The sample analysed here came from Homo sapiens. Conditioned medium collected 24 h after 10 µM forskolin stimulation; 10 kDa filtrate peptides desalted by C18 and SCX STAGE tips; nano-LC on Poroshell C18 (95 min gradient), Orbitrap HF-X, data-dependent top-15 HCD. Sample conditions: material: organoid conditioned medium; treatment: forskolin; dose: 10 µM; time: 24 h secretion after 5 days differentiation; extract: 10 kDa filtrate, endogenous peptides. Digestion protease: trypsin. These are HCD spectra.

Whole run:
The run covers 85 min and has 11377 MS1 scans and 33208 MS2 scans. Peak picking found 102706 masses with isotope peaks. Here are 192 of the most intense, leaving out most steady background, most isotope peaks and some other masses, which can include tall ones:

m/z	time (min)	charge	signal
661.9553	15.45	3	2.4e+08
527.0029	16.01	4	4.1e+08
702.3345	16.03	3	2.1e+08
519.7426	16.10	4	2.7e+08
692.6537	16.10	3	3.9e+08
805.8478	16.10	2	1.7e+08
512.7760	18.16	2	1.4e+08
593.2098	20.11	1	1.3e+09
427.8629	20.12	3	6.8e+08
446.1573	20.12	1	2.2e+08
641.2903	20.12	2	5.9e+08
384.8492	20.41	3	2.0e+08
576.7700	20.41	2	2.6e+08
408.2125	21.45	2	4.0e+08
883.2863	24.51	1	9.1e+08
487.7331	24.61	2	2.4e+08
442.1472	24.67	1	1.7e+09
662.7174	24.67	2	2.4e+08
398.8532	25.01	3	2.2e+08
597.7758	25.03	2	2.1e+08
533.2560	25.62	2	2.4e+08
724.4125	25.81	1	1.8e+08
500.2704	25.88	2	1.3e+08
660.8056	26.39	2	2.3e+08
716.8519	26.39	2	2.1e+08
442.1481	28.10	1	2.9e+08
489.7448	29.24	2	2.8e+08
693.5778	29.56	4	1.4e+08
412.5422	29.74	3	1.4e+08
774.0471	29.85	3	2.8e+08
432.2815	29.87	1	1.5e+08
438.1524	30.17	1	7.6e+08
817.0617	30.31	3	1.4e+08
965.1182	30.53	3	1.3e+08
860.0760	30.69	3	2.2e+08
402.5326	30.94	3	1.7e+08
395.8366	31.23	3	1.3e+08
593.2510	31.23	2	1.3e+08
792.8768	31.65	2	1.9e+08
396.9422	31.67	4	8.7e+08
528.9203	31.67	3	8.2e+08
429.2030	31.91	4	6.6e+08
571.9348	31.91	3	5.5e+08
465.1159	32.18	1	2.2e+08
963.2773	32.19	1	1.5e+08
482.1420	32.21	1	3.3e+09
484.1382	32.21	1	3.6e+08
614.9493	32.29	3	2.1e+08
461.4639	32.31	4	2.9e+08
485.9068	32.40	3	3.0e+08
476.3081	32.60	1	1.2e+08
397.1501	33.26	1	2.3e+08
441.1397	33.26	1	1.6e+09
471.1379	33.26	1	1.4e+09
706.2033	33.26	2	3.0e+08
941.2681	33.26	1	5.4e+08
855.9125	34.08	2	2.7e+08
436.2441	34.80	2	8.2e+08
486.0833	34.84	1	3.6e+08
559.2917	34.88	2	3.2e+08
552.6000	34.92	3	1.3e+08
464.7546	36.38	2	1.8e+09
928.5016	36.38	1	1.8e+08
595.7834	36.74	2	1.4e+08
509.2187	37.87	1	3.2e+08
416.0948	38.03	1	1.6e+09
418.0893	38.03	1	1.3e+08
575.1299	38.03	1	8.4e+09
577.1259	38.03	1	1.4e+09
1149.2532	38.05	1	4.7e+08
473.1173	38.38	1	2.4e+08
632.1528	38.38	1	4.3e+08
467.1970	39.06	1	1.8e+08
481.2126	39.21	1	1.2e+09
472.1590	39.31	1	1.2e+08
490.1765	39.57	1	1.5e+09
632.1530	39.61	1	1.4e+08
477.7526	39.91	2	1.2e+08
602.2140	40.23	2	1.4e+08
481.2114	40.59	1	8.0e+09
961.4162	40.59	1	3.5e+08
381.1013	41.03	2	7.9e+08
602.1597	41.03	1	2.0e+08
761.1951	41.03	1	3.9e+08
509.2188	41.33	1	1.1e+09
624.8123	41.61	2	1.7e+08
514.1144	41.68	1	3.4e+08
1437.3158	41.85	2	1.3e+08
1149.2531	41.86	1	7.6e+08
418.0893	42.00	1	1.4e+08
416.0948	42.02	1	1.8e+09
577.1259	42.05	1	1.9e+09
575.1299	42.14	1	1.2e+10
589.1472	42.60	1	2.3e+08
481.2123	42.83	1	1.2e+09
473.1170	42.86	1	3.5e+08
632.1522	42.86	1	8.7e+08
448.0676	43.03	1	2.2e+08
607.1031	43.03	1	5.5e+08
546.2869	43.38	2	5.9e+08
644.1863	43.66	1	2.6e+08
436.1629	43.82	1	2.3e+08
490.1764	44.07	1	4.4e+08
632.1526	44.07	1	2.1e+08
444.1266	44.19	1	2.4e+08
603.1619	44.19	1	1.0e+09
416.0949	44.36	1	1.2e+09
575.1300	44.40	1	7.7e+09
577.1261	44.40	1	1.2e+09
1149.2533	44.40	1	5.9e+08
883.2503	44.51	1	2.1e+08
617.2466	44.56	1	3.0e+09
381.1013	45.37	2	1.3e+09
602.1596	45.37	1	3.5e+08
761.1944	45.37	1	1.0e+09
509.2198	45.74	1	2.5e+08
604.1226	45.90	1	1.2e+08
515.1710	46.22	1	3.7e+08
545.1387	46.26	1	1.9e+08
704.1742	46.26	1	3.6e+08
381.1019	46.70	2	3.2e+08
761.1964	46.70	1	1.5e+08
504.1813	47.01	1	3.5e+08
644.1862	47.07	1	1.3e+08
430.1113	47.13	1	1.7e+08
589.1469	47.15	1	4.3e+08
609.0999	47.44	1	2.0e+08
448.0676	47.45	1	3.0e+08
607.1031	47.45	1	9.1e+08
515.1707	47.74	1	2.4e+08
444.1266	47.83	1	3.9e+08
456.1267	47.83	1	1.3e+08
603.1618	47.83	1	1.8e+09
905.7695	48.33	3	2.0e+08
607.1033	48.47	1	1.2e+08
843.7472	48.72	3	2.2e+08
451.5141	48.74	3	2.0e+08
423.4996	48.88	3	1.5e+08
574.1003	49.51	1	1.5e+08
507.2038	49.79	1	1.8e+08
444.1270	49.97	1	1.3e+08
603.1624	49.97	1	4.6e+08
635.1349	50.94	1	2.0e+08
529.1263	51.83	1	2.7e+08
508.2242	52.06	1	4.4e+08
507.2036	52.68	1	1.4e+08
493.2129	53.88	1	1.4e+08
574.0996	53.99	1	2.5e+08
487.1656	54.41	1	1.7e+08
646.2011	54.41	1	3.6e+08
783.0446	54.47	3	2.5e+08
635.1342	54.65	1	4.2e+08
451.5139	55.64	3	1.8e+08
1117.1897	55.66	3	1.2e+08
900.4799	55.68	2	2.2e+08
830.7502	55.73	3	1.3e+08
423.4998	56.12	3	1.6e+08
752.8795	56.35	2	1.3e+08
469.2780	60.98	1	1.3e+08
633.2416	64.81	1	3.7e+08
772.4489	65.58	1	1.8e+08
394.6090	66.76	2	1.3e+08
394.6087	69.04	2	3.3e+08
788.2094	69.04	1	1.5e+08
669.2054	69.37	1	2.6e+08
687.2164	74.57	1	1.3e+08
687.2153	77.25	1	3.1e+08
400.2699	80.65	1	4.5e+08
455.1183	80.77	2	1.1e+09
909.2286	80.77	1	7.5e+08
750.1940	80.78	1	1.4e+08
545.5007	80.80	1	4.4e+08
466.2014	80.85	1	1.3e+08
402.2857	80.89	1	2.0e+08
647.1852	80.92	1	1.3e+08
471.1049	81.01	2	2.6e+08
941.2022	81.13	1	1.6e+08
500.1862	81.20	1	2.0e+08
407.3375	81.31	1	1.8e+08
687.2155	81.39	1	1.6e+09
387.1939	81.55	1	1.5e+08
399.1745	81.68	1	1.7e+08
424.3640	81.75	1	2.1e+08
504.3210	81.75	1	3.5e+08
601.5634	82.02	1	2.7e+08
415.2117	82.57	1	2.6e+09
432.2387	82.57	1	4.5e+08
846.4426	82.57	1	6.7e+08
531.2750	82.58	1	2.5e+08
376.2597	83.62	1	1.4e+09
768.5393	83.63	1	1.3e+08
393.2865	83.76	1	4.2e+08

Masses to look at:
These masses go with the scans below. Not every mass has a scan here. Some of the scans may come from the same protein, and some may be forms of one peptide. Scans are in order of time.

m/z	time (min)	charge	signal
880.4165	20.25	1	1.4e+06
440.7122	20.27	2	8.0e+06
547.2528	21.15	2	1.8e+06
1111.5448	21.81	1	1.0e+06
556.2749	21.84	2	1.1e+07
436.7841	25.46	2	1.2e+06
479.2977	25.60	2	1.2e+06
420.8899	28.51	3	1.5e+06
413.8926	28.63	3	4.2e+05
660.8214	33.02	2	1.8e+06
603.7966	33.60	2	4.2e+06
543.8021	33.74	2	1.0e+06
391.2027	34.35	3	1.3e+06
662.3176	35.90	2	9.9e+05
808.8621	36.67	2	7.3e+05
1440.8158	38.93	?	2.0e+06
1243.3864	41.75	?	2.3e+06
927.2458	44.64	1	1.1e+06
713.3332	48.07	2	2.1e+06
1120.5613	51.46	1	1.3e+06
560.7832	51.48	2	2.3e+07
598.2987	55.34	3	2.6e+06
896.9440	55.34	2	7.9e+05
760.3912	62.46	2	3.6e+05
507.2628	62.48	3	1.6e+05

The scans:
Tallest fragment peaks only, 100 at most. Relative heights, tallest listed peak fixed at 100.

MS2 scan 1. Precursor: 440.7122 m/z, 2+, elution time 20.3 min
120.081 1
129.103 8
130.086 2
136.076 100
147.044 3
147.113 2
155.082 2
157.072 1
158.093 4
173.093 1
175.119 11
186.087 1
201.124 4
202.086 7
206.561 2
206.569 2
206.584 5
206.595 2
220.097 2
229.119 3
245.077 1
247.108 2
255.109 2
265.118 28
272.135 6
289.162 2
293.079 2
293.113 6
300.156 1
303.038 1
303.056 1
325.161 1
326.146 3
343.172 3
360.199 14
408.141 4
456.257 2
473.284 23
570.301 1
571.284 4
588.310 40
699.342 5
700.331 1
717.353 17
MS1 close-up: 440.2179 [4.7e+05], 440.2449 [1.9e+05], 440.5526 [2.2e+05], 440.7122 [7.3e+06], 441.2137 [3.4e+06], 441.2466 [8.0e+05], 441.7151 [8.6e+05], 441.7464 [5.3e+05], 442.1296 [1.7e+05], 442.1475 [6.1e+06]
Candidate: YEDIANR
ID confidence: 99%
Source protein: Keratin, type II cytoskeletal 8 (KRT8, P05787) (or a close relative)
Ion assignments: {"136.076": "Imm-Y", "158.093": "y1-NH3", "175.119": "y1", "186.087": "int. AN", "201.124": "int. DI-CO", "229.119": "int. DI", "245.077": "int. ED", "265.118": "a2", "272.135": "y2-NH3", "289.162": "y2", "293.113": "b2", "300.156": "int. DIA", "343.172": "y3-NH3", "360.199": "y3", "408.141": "b3", "456.257": "y4-NH3", "473.284": "y4", "570.301": "y5-H2O", "571.284": "y5-NH3", "588.310": "y5", "699.342": "y6-H2O", "700.331": "y6-NH3", "717.353": "y6"}

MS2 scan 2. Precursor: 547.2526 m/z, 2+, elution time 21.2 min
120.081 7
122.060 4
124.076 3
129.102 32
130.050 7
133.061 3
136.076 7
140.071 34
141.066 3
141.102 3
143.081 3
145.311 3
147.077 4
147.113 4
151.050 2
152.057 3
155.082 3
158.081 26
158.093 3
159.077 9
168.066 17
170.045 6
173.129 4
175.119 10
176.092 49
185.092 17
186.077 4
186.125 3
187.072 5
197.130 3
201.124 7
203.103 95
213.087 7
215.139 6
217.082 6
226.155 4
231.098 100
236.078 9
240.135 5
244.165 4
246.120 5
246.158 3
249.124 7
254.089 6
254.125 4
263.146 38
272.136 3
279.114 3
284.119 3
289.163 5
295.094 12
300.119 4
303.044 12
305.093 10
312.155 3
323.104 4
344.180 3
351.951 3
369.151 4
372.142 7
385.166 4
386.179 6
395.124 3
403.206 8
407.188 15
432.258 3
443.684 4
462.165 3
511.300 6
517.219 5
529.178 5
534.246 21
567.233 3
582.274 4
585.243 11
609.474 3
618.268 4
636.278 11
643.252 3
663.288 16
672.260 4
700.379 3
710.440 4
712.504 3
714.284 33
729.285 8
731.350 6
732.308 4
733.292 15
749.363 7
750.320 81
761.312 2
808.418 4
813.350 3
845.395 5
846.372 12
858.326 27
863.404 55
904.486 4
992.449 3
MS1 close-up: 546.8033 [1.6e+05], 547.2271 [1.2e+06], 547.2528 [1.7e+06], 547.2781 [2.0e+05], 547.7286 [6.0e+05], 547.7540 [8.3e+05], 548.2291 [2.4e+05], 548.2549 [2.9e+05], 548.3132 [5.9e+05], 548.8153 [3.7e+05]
Candidate: TEISEMNRN
ID confidence: 99%
Source protein: Keratin, type II cytoskeletal 8 (KRT8, P05787) (or a close relative)
Ion assignments: {"133.061": "y1", "173.129": "int. IS-CO", "201.124": "int. IS", "203.103": "a2", "213.087": "b2-H2O", "217.082": "int. SE", "231.098": "b2", "272.136": "y2-NH3", "289.163": "y2", "344.180": "b3", "386.179": "y3-NH3", "403.206": "y3", "462.165": "int. SEMN", "517.219": "y4-NH3", "534.246": "y4", "663.288": "y5", "732.308": "y6-H2O", "733.292": "y6-NH3", "750.320": "y6", "845.395": "y7-H2O", "846.372": "y7-NH3", "863.404": "y7", "992.449": "y8"}

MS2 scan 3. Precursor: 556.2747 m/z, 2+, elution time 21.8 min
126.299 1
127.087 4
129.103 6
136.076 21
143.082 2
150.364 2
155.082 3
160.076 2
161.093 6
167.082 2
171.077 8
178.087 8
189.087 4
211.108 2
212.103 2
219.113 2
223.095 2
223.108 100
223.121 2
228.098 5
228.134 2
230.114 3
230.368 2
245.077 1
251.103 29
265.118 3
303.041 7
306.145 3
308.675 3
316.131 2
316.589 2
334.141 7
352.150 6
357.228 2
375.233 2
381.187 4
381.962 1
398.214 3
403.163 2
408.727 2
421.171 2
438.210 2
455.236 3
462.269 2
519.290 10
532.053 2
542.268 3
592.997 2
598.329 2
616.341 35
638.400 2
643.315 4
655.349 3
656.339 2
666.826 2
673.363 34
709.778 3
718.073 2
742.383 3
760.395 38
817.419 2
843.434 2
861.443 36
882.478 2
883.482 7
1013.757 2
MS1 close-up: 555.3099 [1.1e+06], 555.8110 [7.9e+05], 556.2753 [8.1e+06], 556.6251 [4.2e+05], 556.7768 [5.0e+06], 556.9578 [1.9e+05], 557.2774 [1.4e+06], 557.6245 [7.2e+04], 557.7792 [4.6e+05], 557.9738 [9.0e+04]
Candidate: SYTSGPGSRIS
ID confidence: 99%
Source protein: Keratin, type II cytoskeletal 8 (KRT8, P05787) (or a close relative)
Ion assignments: {"127.087": "int. GP-CO", "136.076": "Imm-Y", "155.082": "int. GP", "161.093": "int. TS-CO", "171.077": "int. TS-H2O", "189.087": "int. TS", "212.103": "int. GPG", "223.108": "a2", "251.103": "b2", "265.118": "int. YT", "308.675": "y6 2+", "334.141": "b3-H2O", "352.150": "b3", "357.228": "y3-H2O", "375.233": "y3", "398.214": "int. PGSR", "421.171": "b4-H2O", "462.269": "y4", "519.290": "y5", "598.329": "y6-H2O", "616.341": "y6", "655.349": "y7-H2O", "656.339": "y7-NH3", "673.363": "y7", "742.383": "y8-H2O", "760.395": "y8", "843.434": "y9-H2O", "861.443": "y9"}

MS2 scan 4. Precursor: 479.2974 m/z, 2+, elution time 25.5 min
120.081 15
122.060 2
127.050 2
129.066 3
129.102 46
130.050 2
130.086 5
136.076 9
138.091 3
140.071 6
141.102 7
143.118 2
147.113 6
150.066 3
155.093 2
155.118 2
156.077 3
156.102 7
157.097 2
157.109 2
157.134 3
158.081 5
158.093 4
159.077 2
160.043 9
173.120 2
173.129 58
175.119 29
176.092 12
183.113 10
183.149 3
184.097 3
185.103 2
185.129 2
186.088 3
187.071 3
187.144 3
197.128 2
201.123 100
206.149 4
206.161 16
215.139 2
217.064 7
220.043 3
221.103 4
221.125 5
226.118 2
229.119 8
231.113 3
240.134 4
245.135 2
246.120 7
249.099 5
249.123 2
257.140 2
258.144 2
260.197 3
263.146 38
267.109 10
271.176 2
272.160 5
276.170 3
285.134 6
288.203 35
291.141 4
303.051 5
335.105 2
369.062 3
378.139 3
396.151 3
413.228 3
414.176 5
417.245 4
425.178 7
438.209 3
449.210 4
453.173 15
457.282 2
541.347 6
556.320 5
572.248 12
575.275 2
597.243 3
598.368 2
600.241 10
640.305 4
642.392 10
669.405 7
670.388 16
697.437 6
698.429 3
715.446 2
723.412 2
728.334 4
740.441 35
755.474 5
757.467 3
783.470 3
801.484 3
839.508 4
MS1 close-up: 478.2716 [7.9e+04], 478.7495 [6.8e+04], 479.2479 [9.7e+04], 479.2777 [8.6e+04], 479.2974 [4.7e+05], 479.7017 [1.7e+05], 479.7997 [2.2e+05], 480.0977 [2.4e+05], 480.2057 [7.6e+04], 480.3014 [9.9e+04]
Candidate: TVALREIR
ID confidence: 90%
Source protein: Histone H3.3 (H3-3A, P84243) (or a close relative)
Ion assignments: {"157.109": "y1-H2O", "157.134": "int. AL-CO", "158.093": "y1-NH3", "173.129": "a2", "175.119": "y1", "183.113": "b2-H2O", "185.129": "int. AL", "201.123": "b2", "271.176": "b5 2+", "272.160": "b3", "288.203": "y2", "417.245": "y3", "541.347": "b5", "556.320": "y4-NH3", "642.392": "a6", "669.405": "y5-NH3", "670.388": "b6", "740.441": "y6-NH3", "755.474": "a7", "757.467": "y6", "783.470": "b7", "839.508": "y7-NH3"}

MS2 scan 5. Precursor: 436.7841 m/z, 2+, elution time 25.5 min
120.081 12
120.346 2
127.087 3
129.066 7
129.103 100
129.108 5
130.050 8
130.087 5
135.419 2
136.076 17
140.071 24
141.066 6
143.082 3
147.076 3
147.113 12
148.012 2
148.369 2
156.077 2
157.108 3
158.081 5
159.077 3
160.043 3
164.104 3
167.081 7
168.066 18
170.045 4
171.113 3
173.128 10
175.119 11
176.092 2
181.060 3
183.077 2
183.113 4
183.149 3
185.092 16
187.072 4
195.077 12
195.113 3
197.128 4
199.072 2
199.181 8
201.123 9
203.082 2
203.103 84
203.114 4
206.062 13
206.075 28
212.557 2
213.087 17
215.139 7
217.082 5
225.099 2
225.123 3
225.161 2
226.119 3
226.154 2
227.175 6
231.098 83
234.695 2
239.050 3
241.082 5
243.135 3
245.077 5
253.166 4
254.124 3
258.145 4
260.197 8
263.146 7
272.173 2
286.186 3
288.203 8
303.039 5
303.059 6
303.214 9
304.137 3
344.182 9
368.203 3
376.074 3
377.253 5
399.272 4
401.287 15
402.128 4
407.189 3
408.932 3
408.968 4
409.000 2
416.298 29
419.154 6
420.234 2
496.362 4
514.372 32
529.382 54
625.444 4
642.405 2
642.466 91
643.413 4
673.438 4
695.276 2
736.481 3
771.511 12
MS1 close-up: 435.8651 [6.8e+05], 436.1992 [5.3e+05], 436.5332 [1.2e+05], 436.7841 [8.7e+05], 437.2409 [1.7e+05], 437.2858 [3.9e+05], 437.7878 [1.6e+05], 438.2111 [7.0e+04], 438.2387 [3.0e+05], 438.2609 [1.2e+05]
Candidate: TELLIRK
ID confidence: 99%
Source protein: Histone H3.3 (H3-3A, P84243) (or a close relative)
Ion assignments: {"129.103": "y1-H2O", "130.087": "y1-NH3", "147.113": "y1", "199.181": "int. LL-CO", "203.103": "a2", "213.087": "b2-H2O", "215.139": "int. EL-CO", "225.123": "int. EL-H2O", "227.175": "int. LL", "231.098": "b2", "243.135": "int. EL", "286.186": "y2-NH3", "303.214": "y2", "344.182": "b3", "377.253": "y6-H2O 2+", "399.272": "y3-NH3", "416.298": "y3", "496.362": "int. LLIR", "529.382": "y4", "625.444": "y5-NH3", "642.466": "y5", "771.511": "y6"}

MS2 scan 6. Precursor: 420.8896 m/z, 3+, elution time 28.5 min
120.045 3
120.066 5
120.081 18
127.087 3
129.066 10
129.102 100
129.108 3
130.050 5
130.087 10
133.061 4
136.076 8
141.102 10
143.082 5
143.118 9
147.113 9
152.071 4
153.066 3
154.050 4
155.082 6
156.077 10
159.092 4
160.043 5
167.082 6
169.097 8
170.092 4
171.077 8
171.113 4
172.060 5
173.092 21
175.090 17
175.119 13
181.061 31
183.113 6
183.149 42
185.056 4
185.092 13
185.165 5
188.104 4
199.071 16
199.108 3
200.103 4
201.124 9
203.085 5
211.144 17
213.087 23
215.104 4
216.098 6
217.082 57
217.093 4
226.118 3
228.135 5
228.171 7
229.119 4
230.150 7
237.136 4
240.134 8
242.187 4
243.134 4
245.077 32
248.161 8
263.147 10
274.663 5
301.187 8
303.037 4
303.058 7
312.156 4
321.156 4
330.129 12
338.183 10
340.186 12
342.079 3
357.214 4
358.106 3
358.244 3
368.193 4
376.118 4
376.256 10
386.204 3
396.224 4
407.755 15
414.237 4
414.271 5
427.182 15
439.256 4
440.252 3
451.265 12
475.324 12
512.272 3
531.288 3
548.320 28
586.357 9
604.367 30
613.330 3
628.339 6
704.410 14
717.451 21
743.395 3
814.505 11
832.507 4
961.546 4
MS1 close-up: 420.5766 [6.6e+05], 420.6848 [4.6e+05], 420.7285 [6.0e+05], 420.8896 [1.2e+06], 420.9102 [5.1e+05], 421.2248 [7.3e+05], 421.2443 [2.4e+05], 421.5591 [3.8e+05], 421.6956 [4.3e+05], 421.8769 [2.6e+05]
Candidate: DEMAPIEVKTK
ID confidence: 99%
Source protein: 3-ketoacyl-CoA thiolase, mitochondrial (ACAA2, P42765)
Ion assignments: {"129.102": "y1-H2O", "130.087": "y1-NH3", "147.113": "y1", "217.082": "a2", "230.150": "y2-H2O", "245.077": "b2", "248.161": "y2", "340.186": "int. PIE", "357.214": "int. EVK", "358.106": "b3-H2O", "358.244": "y3-H2O", "376.118": "b3", "376.256": "y3", "407.755": "y7 2+", "439.256": "int. PIEV", "475.324": "y4", "586.357": "y5-H2O", "604.367": "y5", "717.451": "y6", "814.505": "y7"}

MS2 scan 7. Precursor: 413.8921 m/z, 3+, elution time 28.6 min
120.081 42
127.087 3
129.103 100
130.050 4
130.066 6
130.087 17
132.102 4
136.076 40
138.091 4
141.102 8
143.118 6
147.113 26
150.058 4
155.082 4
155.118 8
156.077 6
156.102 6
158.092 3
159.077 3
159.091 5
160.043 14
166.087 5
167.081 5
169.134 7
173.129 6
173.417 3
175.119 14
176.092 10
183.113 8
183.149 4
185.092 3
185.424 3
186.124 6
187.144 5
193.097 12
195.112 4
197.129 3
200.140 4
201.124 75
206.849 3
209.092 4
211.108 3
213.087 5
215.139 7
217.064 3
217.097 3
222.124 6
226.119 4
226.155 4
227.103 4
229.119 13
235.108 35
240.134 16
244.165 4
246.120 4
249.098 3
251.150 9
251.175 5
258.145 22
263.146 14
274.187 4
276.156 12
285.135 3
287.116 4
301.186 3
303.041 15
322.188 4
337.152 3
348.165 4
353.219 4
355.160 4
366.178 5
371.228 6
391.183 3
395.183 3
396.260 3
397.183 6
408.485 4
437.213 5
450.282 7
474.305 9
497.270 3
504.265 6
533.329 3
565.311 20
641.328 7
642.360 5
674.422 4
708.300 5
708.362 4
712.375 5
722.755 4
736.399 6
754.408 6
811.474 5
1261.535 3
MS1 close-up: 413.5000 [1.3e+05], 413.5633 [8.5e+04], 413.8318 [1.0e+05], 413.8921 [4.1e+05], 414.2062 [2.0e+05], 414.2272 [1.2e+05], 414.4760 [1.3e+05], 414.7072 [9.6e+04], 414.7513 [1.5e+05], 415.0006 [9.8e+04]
Candidate: DLEKIHLDEK
ID confidence: 99%
Source protein: Transaldolase (TALDO1, P37837)
Ion assignments: {"129.103": "y1-H2O", "130.087": "y1-NH3", "147.113": "y1", "201.124": "a2", "211.108": "b2-H2O", "229.119": "b2", "258.145": "y2-H2O", "276.156": "y2", "353.219": "int. LEK-H2O", "366.178": "int. HLD", "371.228": "int. LEK", "391.183": "y3", "497.270": "y8-H2O 2+", "504.265": "y4", "641.328": "y5", "736.399": "b6", "754.408": "y6"}

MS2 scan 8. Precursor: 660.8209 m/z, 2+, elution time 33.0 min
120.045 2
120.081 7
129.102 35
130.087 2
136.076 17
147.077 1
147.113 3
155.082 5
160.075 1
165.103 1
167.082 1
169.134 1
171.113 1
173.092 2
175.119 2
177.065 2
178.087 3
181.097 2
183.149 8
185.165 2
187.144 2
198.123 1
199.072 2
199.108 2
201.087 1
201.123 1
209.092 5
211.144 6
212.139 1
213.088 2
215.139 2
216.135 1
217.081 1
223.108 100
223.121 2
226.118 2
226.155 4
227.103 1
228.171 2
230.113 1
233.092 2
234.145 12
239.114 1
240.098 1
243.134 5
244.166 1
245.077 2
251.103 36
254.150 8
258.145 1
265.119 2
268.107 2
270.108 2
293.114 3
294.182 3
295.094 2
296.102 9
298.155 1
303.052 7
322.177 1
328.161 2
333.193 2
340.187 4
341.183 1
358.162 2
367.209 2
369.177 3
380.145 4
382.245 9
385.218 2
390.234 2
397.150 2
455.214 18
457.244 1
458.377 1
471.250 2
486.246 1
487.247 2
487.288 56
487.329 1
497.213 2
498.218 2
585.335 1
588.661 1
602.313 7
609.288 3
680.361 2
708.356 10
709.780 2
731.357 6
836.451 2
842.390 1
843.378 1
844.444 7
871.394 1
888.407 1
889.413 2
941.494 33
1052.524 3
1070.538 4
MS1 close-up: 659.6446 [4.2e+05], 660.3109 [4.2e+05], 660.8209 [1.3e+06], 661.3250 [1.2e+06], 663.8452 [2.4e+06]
Candidate: SYEPLEDPGVKS
ID confidence: 99%
Source protein: Transaldolase (TALDO1, P37837)
Ion assignments: {"136.076": "Imm-Y", "155.082": "int. PG", "183.149": "int. PL-CO", "199.108": "int. EP-CO", "209.092": "int. EP-H2O", "211.144": "int. PL", "213.088": "int. DP", "215.139": "int. LE-CO", "216.135": "y2-H2O", "217.081": "int. ED-CO", "223.108": "a2", "227.103": "int. EP", "228.171": "int. VK", "233.092": "b2-H2O", "234.145": "y2", "243.134": "int. LE", "245.077": "int. ED", "251.103": "b2", "254.150": "int. PGV", "265.119": "int. YE-CO", "270.108": "int. DPG", "293.114": "int. YE", "322.177": "int. EPL-H2O", "340.187": "int. EPL", "358.162": "int. LED", "369.177": "int. DPGV", "380.145": "b3", "382.245": "int. PGVK", "390.234": "y4", "455.214": "int. PLED", "471.250": "y9 2+", "487.288": "y5", "602.313": "y6", "609.288": "int. PLEDPG", "731.357": "y7", "844.444": "y8", "941.494": "y9", "1052.524": "y10-H2O", "1070.538": "y10"}

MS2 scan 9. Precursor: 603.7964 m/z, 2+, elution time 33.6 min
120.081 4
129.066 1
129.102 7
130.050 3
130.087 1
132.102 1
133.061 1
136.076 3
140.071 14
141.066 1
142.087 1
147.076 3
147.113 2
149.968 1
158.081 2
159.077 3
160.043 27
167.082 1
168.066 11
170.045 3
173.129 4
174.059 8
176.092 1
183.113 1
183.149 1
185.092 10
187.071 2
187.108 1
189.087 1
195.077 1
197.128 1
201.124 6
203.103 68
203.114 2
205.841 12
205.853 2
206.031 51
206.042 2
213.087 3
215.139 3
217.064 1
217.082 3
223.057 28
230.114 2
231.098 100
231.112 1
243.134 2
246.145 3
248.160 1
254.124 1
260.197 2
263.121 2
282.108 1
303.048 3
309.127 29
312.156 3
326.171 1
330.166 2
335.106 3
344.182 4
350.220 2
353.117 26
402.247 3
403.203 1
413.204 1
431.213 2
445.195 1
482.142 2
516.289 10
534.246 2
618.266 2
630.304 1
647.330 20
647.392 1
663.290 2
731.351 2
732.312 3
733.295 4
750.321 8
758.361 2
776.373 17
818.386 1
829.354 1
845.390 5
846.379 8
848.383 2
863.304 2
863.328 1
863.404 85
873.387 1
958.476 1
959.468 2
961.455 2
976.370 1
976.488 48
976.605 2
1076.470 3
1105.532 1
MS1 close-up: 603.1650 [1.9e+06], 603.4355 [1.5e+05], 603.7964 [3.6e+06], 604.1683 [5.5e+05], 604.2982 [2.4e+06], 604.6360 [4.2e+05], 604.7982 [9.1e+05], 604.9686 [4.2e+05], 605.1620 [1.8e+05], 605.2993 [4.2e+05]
Against scan 2, this peptide measures about 113.09 Da heavier. The peaks in common include that scan's b2 and b3. Shifted by that mass: that scan's y1 to 246.145 (y2 here), y2 to 402.247 (y3 here), y3 to 516.289 (y4 here), y4 to 647.330 (y5 here), y5 to 776.373 (y6 here).
Candidate: TEISEMNRNI
ID confidence: 99%
Source protein: Keratin, type II cytoskeletal 8 (KRT8, P05787) (or a close relative)
Ion assignments: {"132.102": "y1", "173.129": "int. IS-CO", "183.113": "int. IS-H2O", "189.087": "int. SE-CO", "201.124": "int. IS", "203.103": "a2", "213.087": "b2-H2O", "215.139": "int. EI-CO", "217.082": "int. SE", "231.098": "b2", "243.134": "int. EI", "246.145": "y2", "312.156": "int. EIS-H2O", "326.171": "b3-H2O", "330.166": "int. EIS", "344.182": "b3", "402.247": "y3", "413.204": "b4-H2O", "431.213": "b4", "516.289": "y4", "630.304": "y5-NH3", "647.330": "y5", "758.361": "y6-H2O", "776.373": "y6", "845.390": "y7-H2O", "846.379": "y7-NH3", "863.404": "y7", "958.476": "y8-H2O", "959.468": "y8-NH3", "976.488": "y8", "1105.532": "y9"}

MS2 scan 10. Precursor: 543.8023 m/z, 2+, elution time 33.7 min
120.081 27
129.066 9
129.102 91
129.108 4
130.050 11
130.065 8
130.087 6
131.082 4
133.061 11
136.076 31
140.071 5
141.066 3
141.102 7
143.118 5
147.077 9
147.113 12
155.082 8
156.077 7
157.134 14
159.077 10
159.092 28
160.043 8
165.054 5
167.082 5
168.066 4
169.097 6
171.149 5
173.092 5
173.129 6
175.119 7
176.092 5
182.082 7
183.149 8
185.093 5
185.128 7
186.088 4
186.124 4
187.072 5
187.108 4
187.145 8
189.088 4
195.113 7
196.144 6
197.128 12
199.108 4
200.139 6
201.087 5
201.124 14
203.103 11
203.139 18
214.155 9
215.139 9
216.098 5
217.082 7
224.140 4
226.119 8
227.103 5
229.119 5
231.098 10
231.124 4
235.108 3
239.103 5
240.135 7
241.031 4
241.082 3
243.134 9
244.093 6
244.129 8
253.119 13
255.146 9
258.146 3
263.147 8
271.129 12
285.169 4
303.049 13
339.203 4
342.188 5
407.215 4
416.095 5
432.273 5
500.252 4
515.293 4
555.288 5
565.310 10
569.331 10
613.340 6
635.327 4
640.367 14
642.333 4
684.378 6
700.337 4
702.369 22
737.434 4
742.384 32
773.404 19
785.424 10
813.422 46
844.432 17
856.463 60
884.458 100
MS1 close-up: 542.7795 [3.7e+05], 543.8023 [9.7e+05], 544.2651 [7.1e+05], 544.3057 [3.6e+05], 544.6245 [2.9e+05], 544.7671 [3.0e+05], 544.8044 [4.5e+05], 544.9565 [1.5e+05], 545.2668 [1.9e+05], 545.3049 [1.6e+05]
Candidate: GQRASLEAAIA
ID confidence: 99%
Source protein: Keratin, type II cytoskeletal 8 (KRT8, P05787) (or a close relative)
Ion assignments: {"185.128": "y2-H2O", "186.088": "b2", "203.139": "y2", "342.188": "b3", "407.215": "b8 2+", "515.293": "y10 2+", "569.331": "y6-H2O", "613.340": "b6", "742.384": "b7", "785.424": "a8", "813.422": "b8", "856.463": "a9", "884.458": "b9"}

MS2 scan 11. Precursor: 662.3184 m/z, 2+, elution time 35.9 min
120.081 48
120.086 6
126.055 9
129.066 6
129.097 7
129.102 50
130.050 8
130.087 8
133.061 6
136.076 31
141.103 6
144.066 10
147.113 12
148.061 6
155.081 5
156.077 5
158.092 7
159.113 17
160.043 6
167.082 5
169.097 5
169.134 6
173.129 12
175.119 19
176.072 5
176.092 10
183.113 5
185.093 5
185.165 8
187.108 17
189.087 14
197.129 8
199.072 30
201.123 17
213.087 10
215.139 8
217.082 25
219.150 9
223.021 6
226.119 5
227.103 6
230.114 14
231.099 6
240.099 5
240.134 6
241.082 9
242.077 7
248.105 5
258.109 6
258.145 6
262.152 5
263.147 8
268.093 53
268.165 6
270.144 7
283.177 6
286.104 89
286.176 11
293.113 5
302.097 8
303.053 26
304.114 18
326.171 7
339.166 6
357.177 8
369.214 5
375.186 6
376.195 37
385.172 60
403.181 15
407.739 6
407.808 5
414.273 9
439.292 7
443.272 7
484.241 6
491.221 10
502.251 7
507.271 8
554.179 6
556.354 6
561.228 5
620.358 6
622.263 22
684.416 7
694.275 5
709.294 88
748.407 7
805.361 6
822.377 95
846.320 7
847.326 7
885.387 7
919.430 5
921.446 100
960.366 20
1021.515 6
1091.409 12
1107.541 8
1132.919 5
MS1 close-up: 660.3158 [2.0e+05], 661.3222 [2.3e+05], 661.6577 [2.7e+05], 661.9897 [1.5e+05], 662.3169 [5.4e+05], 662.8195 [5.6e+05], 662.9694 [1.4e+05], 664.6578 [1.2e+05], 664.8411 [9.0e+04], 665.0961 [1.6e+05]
Candidate: DTSVVLSMDNSR
ID confidence: 99%
Source protein: Keratin, type II cytoskeletal 8 (KRT8, P05787) (or a close relative)
Ion assignments: {"158.092": "y1-NH3", "159.113": "int. SV-CO", "169.097": "int. SV-H2O", "173.129": "int. LS-CO", "175.119": "y1", "183.113": "int. LS-H2O", "187.108": "int. SV", "189.087": "a2", "199.072": "b2-H2O", "201.123": "int. LS", "217.082": "b2", "262.152": "y2", "268.165": "int. SVV-H2O", "286.104": "b3-H2O", "286.176": "int. SVV", "304.114": "b3", "375.186": "a4", "376.195": "y3", "385.172": "b4-H2O", "403.181": "b4", "484.241": "b5-H2O", "491.221": "y4", "502.251": "b5", "622.263": "y5", "709.294": "y6", "822.377": "y7", "921.446": "y8", "1107.541": "y10"}

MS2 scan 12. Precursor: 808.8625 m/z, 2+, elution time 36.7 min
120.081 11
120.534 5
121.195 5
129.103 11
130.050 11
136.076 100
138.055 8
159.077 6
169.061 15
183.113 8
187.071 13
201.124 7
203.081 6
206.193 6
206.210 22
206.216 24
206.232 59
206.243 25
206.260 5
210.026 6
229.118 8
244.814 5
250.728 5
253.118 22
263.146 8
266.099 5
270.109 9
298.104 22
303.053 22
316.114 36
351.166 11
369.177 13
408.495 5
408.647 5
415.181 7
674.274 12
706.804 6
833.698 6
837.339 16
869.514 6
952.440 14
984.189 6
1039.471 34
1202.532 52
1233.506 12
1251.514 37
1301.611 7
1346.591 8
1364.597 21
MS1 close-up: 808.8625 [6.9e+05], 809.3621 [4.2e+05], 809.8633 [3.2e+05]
Candidate: EGEVYSADREDLYA
ID confidence: 99%
Source protein: Pre-mRNA-processing-splicing factor 8 (PRPF8, Q6P2Q9)
Ion assignments: {"136.076": "Imm-Y", "159.077": "a2", "169.061": "b2-H2O", "187.071": "b2", "201.124": "int. EV-CO", "229.118": "int. EV", "253.118": "y2", "298.104": "b3-H2O", "316.114": "b3", "415.181": "b4", "952.440": "y8", "1039.471": "y9", "1202.532": "y10", "1233.506": "b11-H2O", "1251.514": "b11", "1301.611": "y11", "1346.591": "b12-H2O", "1364.597": "b12"}

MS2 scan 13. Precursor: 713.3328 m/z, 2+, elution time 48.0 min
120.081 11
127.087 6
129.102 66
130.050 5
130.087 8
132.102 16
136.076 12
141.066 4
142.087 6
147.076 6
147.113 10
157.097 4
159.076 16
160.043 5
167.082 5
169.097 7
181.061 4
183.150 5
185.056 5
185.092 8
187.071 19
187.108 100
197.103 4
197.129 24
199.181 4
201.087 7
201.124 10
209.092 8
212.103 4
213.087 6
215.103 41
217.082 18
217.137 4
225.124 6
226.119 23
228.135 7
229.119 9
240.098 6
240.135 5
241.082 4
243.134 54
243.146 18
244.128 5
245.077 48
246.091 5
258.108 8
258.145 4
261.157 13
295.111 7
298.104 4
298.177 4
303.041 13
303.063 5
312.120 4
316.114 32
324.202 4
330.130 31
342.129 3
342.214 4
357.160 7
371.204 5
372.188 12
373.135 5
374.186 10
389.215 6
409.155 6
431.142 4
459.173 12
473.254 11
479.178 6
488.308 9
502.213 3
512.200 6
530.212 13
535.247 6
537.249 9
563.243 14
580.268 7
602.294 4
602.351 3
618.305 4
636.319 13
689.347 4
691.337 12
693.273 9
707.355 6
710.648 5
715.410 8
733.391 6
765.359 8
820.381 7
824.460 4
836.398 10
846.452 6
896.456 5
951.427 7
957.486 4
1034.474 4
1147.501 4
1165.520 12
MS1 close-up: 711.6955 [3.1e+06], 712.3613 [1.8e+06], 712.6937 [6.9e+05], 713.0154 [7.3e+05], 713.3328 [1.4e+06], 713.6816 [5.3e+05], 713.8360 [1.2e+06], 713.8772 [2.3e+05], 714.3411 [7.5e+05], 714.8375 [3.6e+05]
Candidate: DVDEAYMNKVEL
ID confidence: 99%
Source protein: Keratin, type II cytoskeletal 8 (KRT8, P05787) (or a close relative)
Ion assignments: {"132.102": "y1", "136.076": "Imm-Y", "187.108": "a2", "215.103": "b2", "243.134": "y2-H2O", "298.104": "int. DEA-H2O", "312.120": "b3-H2O", "316.114": "int. DEA", "330.130": "b3", "342.214": "int. NKV", "374.186": "int. MNK", "409.155": "int. YMN", "459.173": "b4", "473.254": "int. MNKV", "479.178": "int. DEAY", "488.308": "y4", "502.213": "a5", "512.200": "b5-H2O", "530.212": "b5", "537.249": "int. YMNK", "602.351": "y5", "693.273": "b6", "733.391": "y6", "896.456": "y7", "1147.501": "b10-H2O", "1165.520": "b10"}

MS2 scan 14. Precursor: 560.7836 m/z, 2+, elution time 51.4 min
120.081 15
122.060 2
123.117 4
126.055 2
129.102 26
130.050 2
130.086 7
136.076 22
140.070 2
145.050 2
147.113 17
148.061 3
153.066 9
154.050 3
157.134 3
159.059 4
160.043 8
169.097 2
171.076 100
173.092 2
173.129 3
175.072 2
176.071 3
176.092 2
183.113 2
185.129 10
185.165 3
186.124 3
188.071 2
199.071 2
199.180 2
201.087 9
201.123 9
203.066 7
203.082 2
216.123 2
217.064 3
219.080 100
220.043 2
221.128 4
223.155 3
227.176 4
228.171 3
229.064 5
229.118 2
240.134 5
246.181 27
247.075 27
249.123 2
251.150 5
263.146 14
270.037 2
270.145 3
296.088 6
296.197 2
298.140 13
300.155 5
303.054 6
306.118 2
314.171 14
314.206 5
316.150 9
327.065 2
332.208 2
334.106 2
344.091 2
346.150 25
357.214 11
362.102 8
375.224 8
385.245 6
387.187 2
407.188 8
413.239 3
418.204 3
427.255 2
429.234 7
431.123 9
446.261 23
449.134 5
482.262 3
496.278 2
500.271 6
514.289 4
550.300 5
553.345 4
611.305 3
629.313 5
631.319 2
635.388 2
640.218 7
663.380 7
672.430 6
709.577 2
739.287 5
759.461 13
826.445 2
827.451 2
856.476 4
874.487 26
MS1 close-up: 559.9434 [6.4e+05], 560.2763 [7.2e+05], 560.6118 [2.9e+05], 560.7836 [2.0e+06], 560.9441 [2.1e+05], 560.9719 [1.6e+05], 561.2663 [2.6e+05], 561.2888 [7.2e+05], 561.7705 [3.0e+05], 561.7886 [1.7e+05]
Candidate: DMDSIIAEVK
ID confidence: 99%
Source protein: Keratin, type II cytoskeletal 8 (KRT8, P05787) (or a close relative)
Ion assignments: {"129.102": "y1-H2O", "130.086": "y1-NH3", "147.113": "y1", "219.080": "a2", "228.171": "y2-H2O", "229.064": "b2-H2O", "246.181": "y2", "247.075": "b2", "296.197": "int. SII-H2O", "298.140": "int. DSI-H2O", "300.155": "int. AEV", "314.171": "int. IAE", "314.206": "int. SII", "316.150": "int. DSI", "334.106": "a3", "344.091": "b3-H2O", "357.214": "y3-H2O", "362.102": "b3", "375.224": "y3", "385.245": "int. SIIA", "413.239": "int. IAEV", "427.255": "int. IIAE", "429.234": "y4-NH3", "431.123": "b4-H2O", "446.261": "y4", "449.134": "b4", "672.430": "y6", "759.461": "y7", "856.476": "y8-H2O", "874.487": "y8"}

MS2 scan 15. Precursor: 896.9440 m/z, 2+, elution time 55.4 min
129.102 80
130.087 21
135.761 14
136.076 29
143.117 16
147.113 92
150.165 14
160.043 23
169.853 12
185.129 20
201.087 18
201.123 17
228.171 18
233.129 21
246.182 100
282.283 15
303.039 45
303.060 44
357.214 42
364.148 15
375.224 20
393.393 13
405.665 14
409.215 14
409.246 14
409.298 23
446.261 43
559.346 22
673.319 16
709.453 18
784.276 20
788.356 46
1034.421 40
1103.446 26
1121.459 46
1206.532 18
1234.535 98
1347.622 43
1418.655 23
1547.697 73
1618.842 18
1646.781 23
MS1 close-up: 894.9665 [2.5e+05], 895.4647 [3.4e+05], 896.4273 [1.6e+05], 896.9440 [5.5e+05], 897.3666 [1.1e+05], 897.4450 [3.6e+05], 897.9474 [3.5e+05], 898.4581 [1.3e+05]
Against scan 14, the neutral mass is about 672.32 Da heavier. Shared peaks include scan 14's y1, y2, y3 and y4. Shifted by that mass: scan 14's b3 to 1034.421 (b9 here), b4 to 1121.459 (b10 here).
Candidate: DNSRSLDMDSIIAEVK
ID confidence: 99%
Source protein: Keratin, type II cytoskeletal 8 (KRT8, P05787) (or a close relative)
Ion assignments: {"129.102": "y1-H2O", "130.087": "y1-NH3", "147.113": "y1", "185.129": "int. IA", "201.087": "int. AE", "201.123": "int. SL", "228.171": "y2-H2O", "246.182": "y2", "357.214": "y3-H2O", "375.224": "y3", "446.261": "y4", "559.346": "y5", "673.319": "b6", "788.356": "b7", "1034.421": "b9", "1103.446": "b10-H2O", "1121.459": "b10", "1234.535": "b11", "1347.622": "b12", "1418.655": "b13", "1547.697": "b14", "1646.781": "b15"}

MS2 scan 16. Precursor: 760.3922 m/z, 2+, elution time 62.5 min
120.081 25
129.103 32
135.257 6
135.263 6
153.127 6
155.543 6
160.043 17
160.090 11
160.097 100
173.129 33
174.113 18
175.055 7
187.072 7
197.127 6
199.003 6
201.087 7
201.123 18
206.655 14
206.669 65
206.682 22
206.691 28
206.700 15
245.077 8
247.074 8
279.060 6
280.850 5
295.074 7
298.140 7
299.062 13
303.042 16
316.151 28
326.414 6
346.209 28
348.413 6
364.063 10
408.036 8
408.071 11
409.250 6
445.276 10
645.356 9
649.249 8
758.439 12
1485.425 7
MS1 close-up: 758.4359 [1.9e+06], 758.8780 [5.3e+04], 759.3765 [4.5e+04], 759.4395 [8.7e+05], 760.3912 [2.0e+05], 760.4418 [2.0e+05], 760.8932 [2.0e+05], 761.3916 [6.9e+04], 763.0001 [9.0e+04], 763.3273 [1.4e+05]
Candidate: SLDMDSIIAEVKAQ
ID confidence: 99%
Source protein: Keratin, type II cytoskeletal 8 (KRT8, P05787) (or a close relative)
Ion assignments: {"173.129": "a2", "201.087": "y2-NH3", "201.123": "b2", "298.140": "b3-H2O", "316.151": "b3", "346.209": "y3", "445.276": "y4", "645.356": "y6", "649.249": "b6", "758.439": "y7"}

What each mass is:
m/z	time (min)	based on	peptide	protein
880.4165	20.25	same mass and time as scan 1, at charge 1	YEDIANR	KRT8 (or a close relative)
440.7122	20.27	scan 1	YEDIANR	KRT8 (or a close relative)
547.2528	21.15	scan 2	TEISEMNRN	KRT8 (or a close relative)
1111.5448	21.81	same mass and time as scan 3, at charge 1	SYTSGPGSRIS	KRT8 (or a close relative)
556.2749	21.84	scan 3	SYTSGPGSRIS	KRT8 (or a close relative)
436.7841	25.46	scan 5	TELLIRK	H3-3A (or a close relative)
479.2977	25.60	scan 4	TVALREIR	H3-3A (or a close relative)
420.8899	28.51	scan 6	DEMAPIEVKTK	ACAA2
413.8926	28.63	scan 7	DLEKIHLDEK	TALDO1
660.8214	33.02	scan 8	SYEPLEDPGVKS	TALDO1
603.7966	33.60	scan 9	TEISEMNRNI	KRT8 (or a close relative)
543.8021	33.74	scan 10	GQRASLEAAIA	KRT8 (or a close relative)
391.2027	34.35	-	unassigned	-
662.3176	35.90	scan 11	DTSVVLSMDNSR	KRT8 (or a close relative)
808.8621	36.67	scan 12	EGEVYSADREDLYA	PRPF8
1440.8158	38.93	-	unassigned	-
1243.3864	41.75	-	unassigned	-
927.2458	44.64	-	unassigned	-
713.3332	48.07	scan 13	DVDEAYMNKVEL	KRT8 (or a close relative)
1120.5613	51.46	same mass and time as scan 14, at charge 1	DMDSIIAEVK	KRT8 (or a close relative)
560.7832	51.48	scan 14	DMDSIIAEVK	KRT8 (or a close relative)
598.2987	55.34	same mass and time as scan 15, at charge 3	DNSRSLDMDSIIAEVK	KRT8 (or a close relative)
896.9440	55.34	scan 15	DNSRSLDMDSIIAEVK	KRT8 (or a close relative)
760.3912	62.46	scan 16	SLDMDSIIAEVKAQ	KRT8 (or a close relative)
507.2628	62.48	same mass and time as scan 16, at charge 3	SLDMDSIIAEVKAQ	KRT8 (or a close relative)

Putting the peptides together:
- Scans 1, 2, 3, 9, 10, 11, 13, 14, 15 and 16: 10 peptides of Keratin, type II cytoskeletal 8 (KRT8, P05787). These scans cover residues 24-34, 199-210, 241-273, 305-314 and 326-336 of its 483 residues. 2 of the peptides could also come from a close relative.
- Scans 4 and 5: 2 peptides of Histone H3.3 (H3-3A, P84243). These scans cover residues 46-53 and 59-65 of its 136 residues. Each could also come from a close relative.
- Scans 7 and 8: 2 peptides of Transaldolase (TALDO1, P37837). These scans cover residues 205-216 and 283-292 of its 337 residues.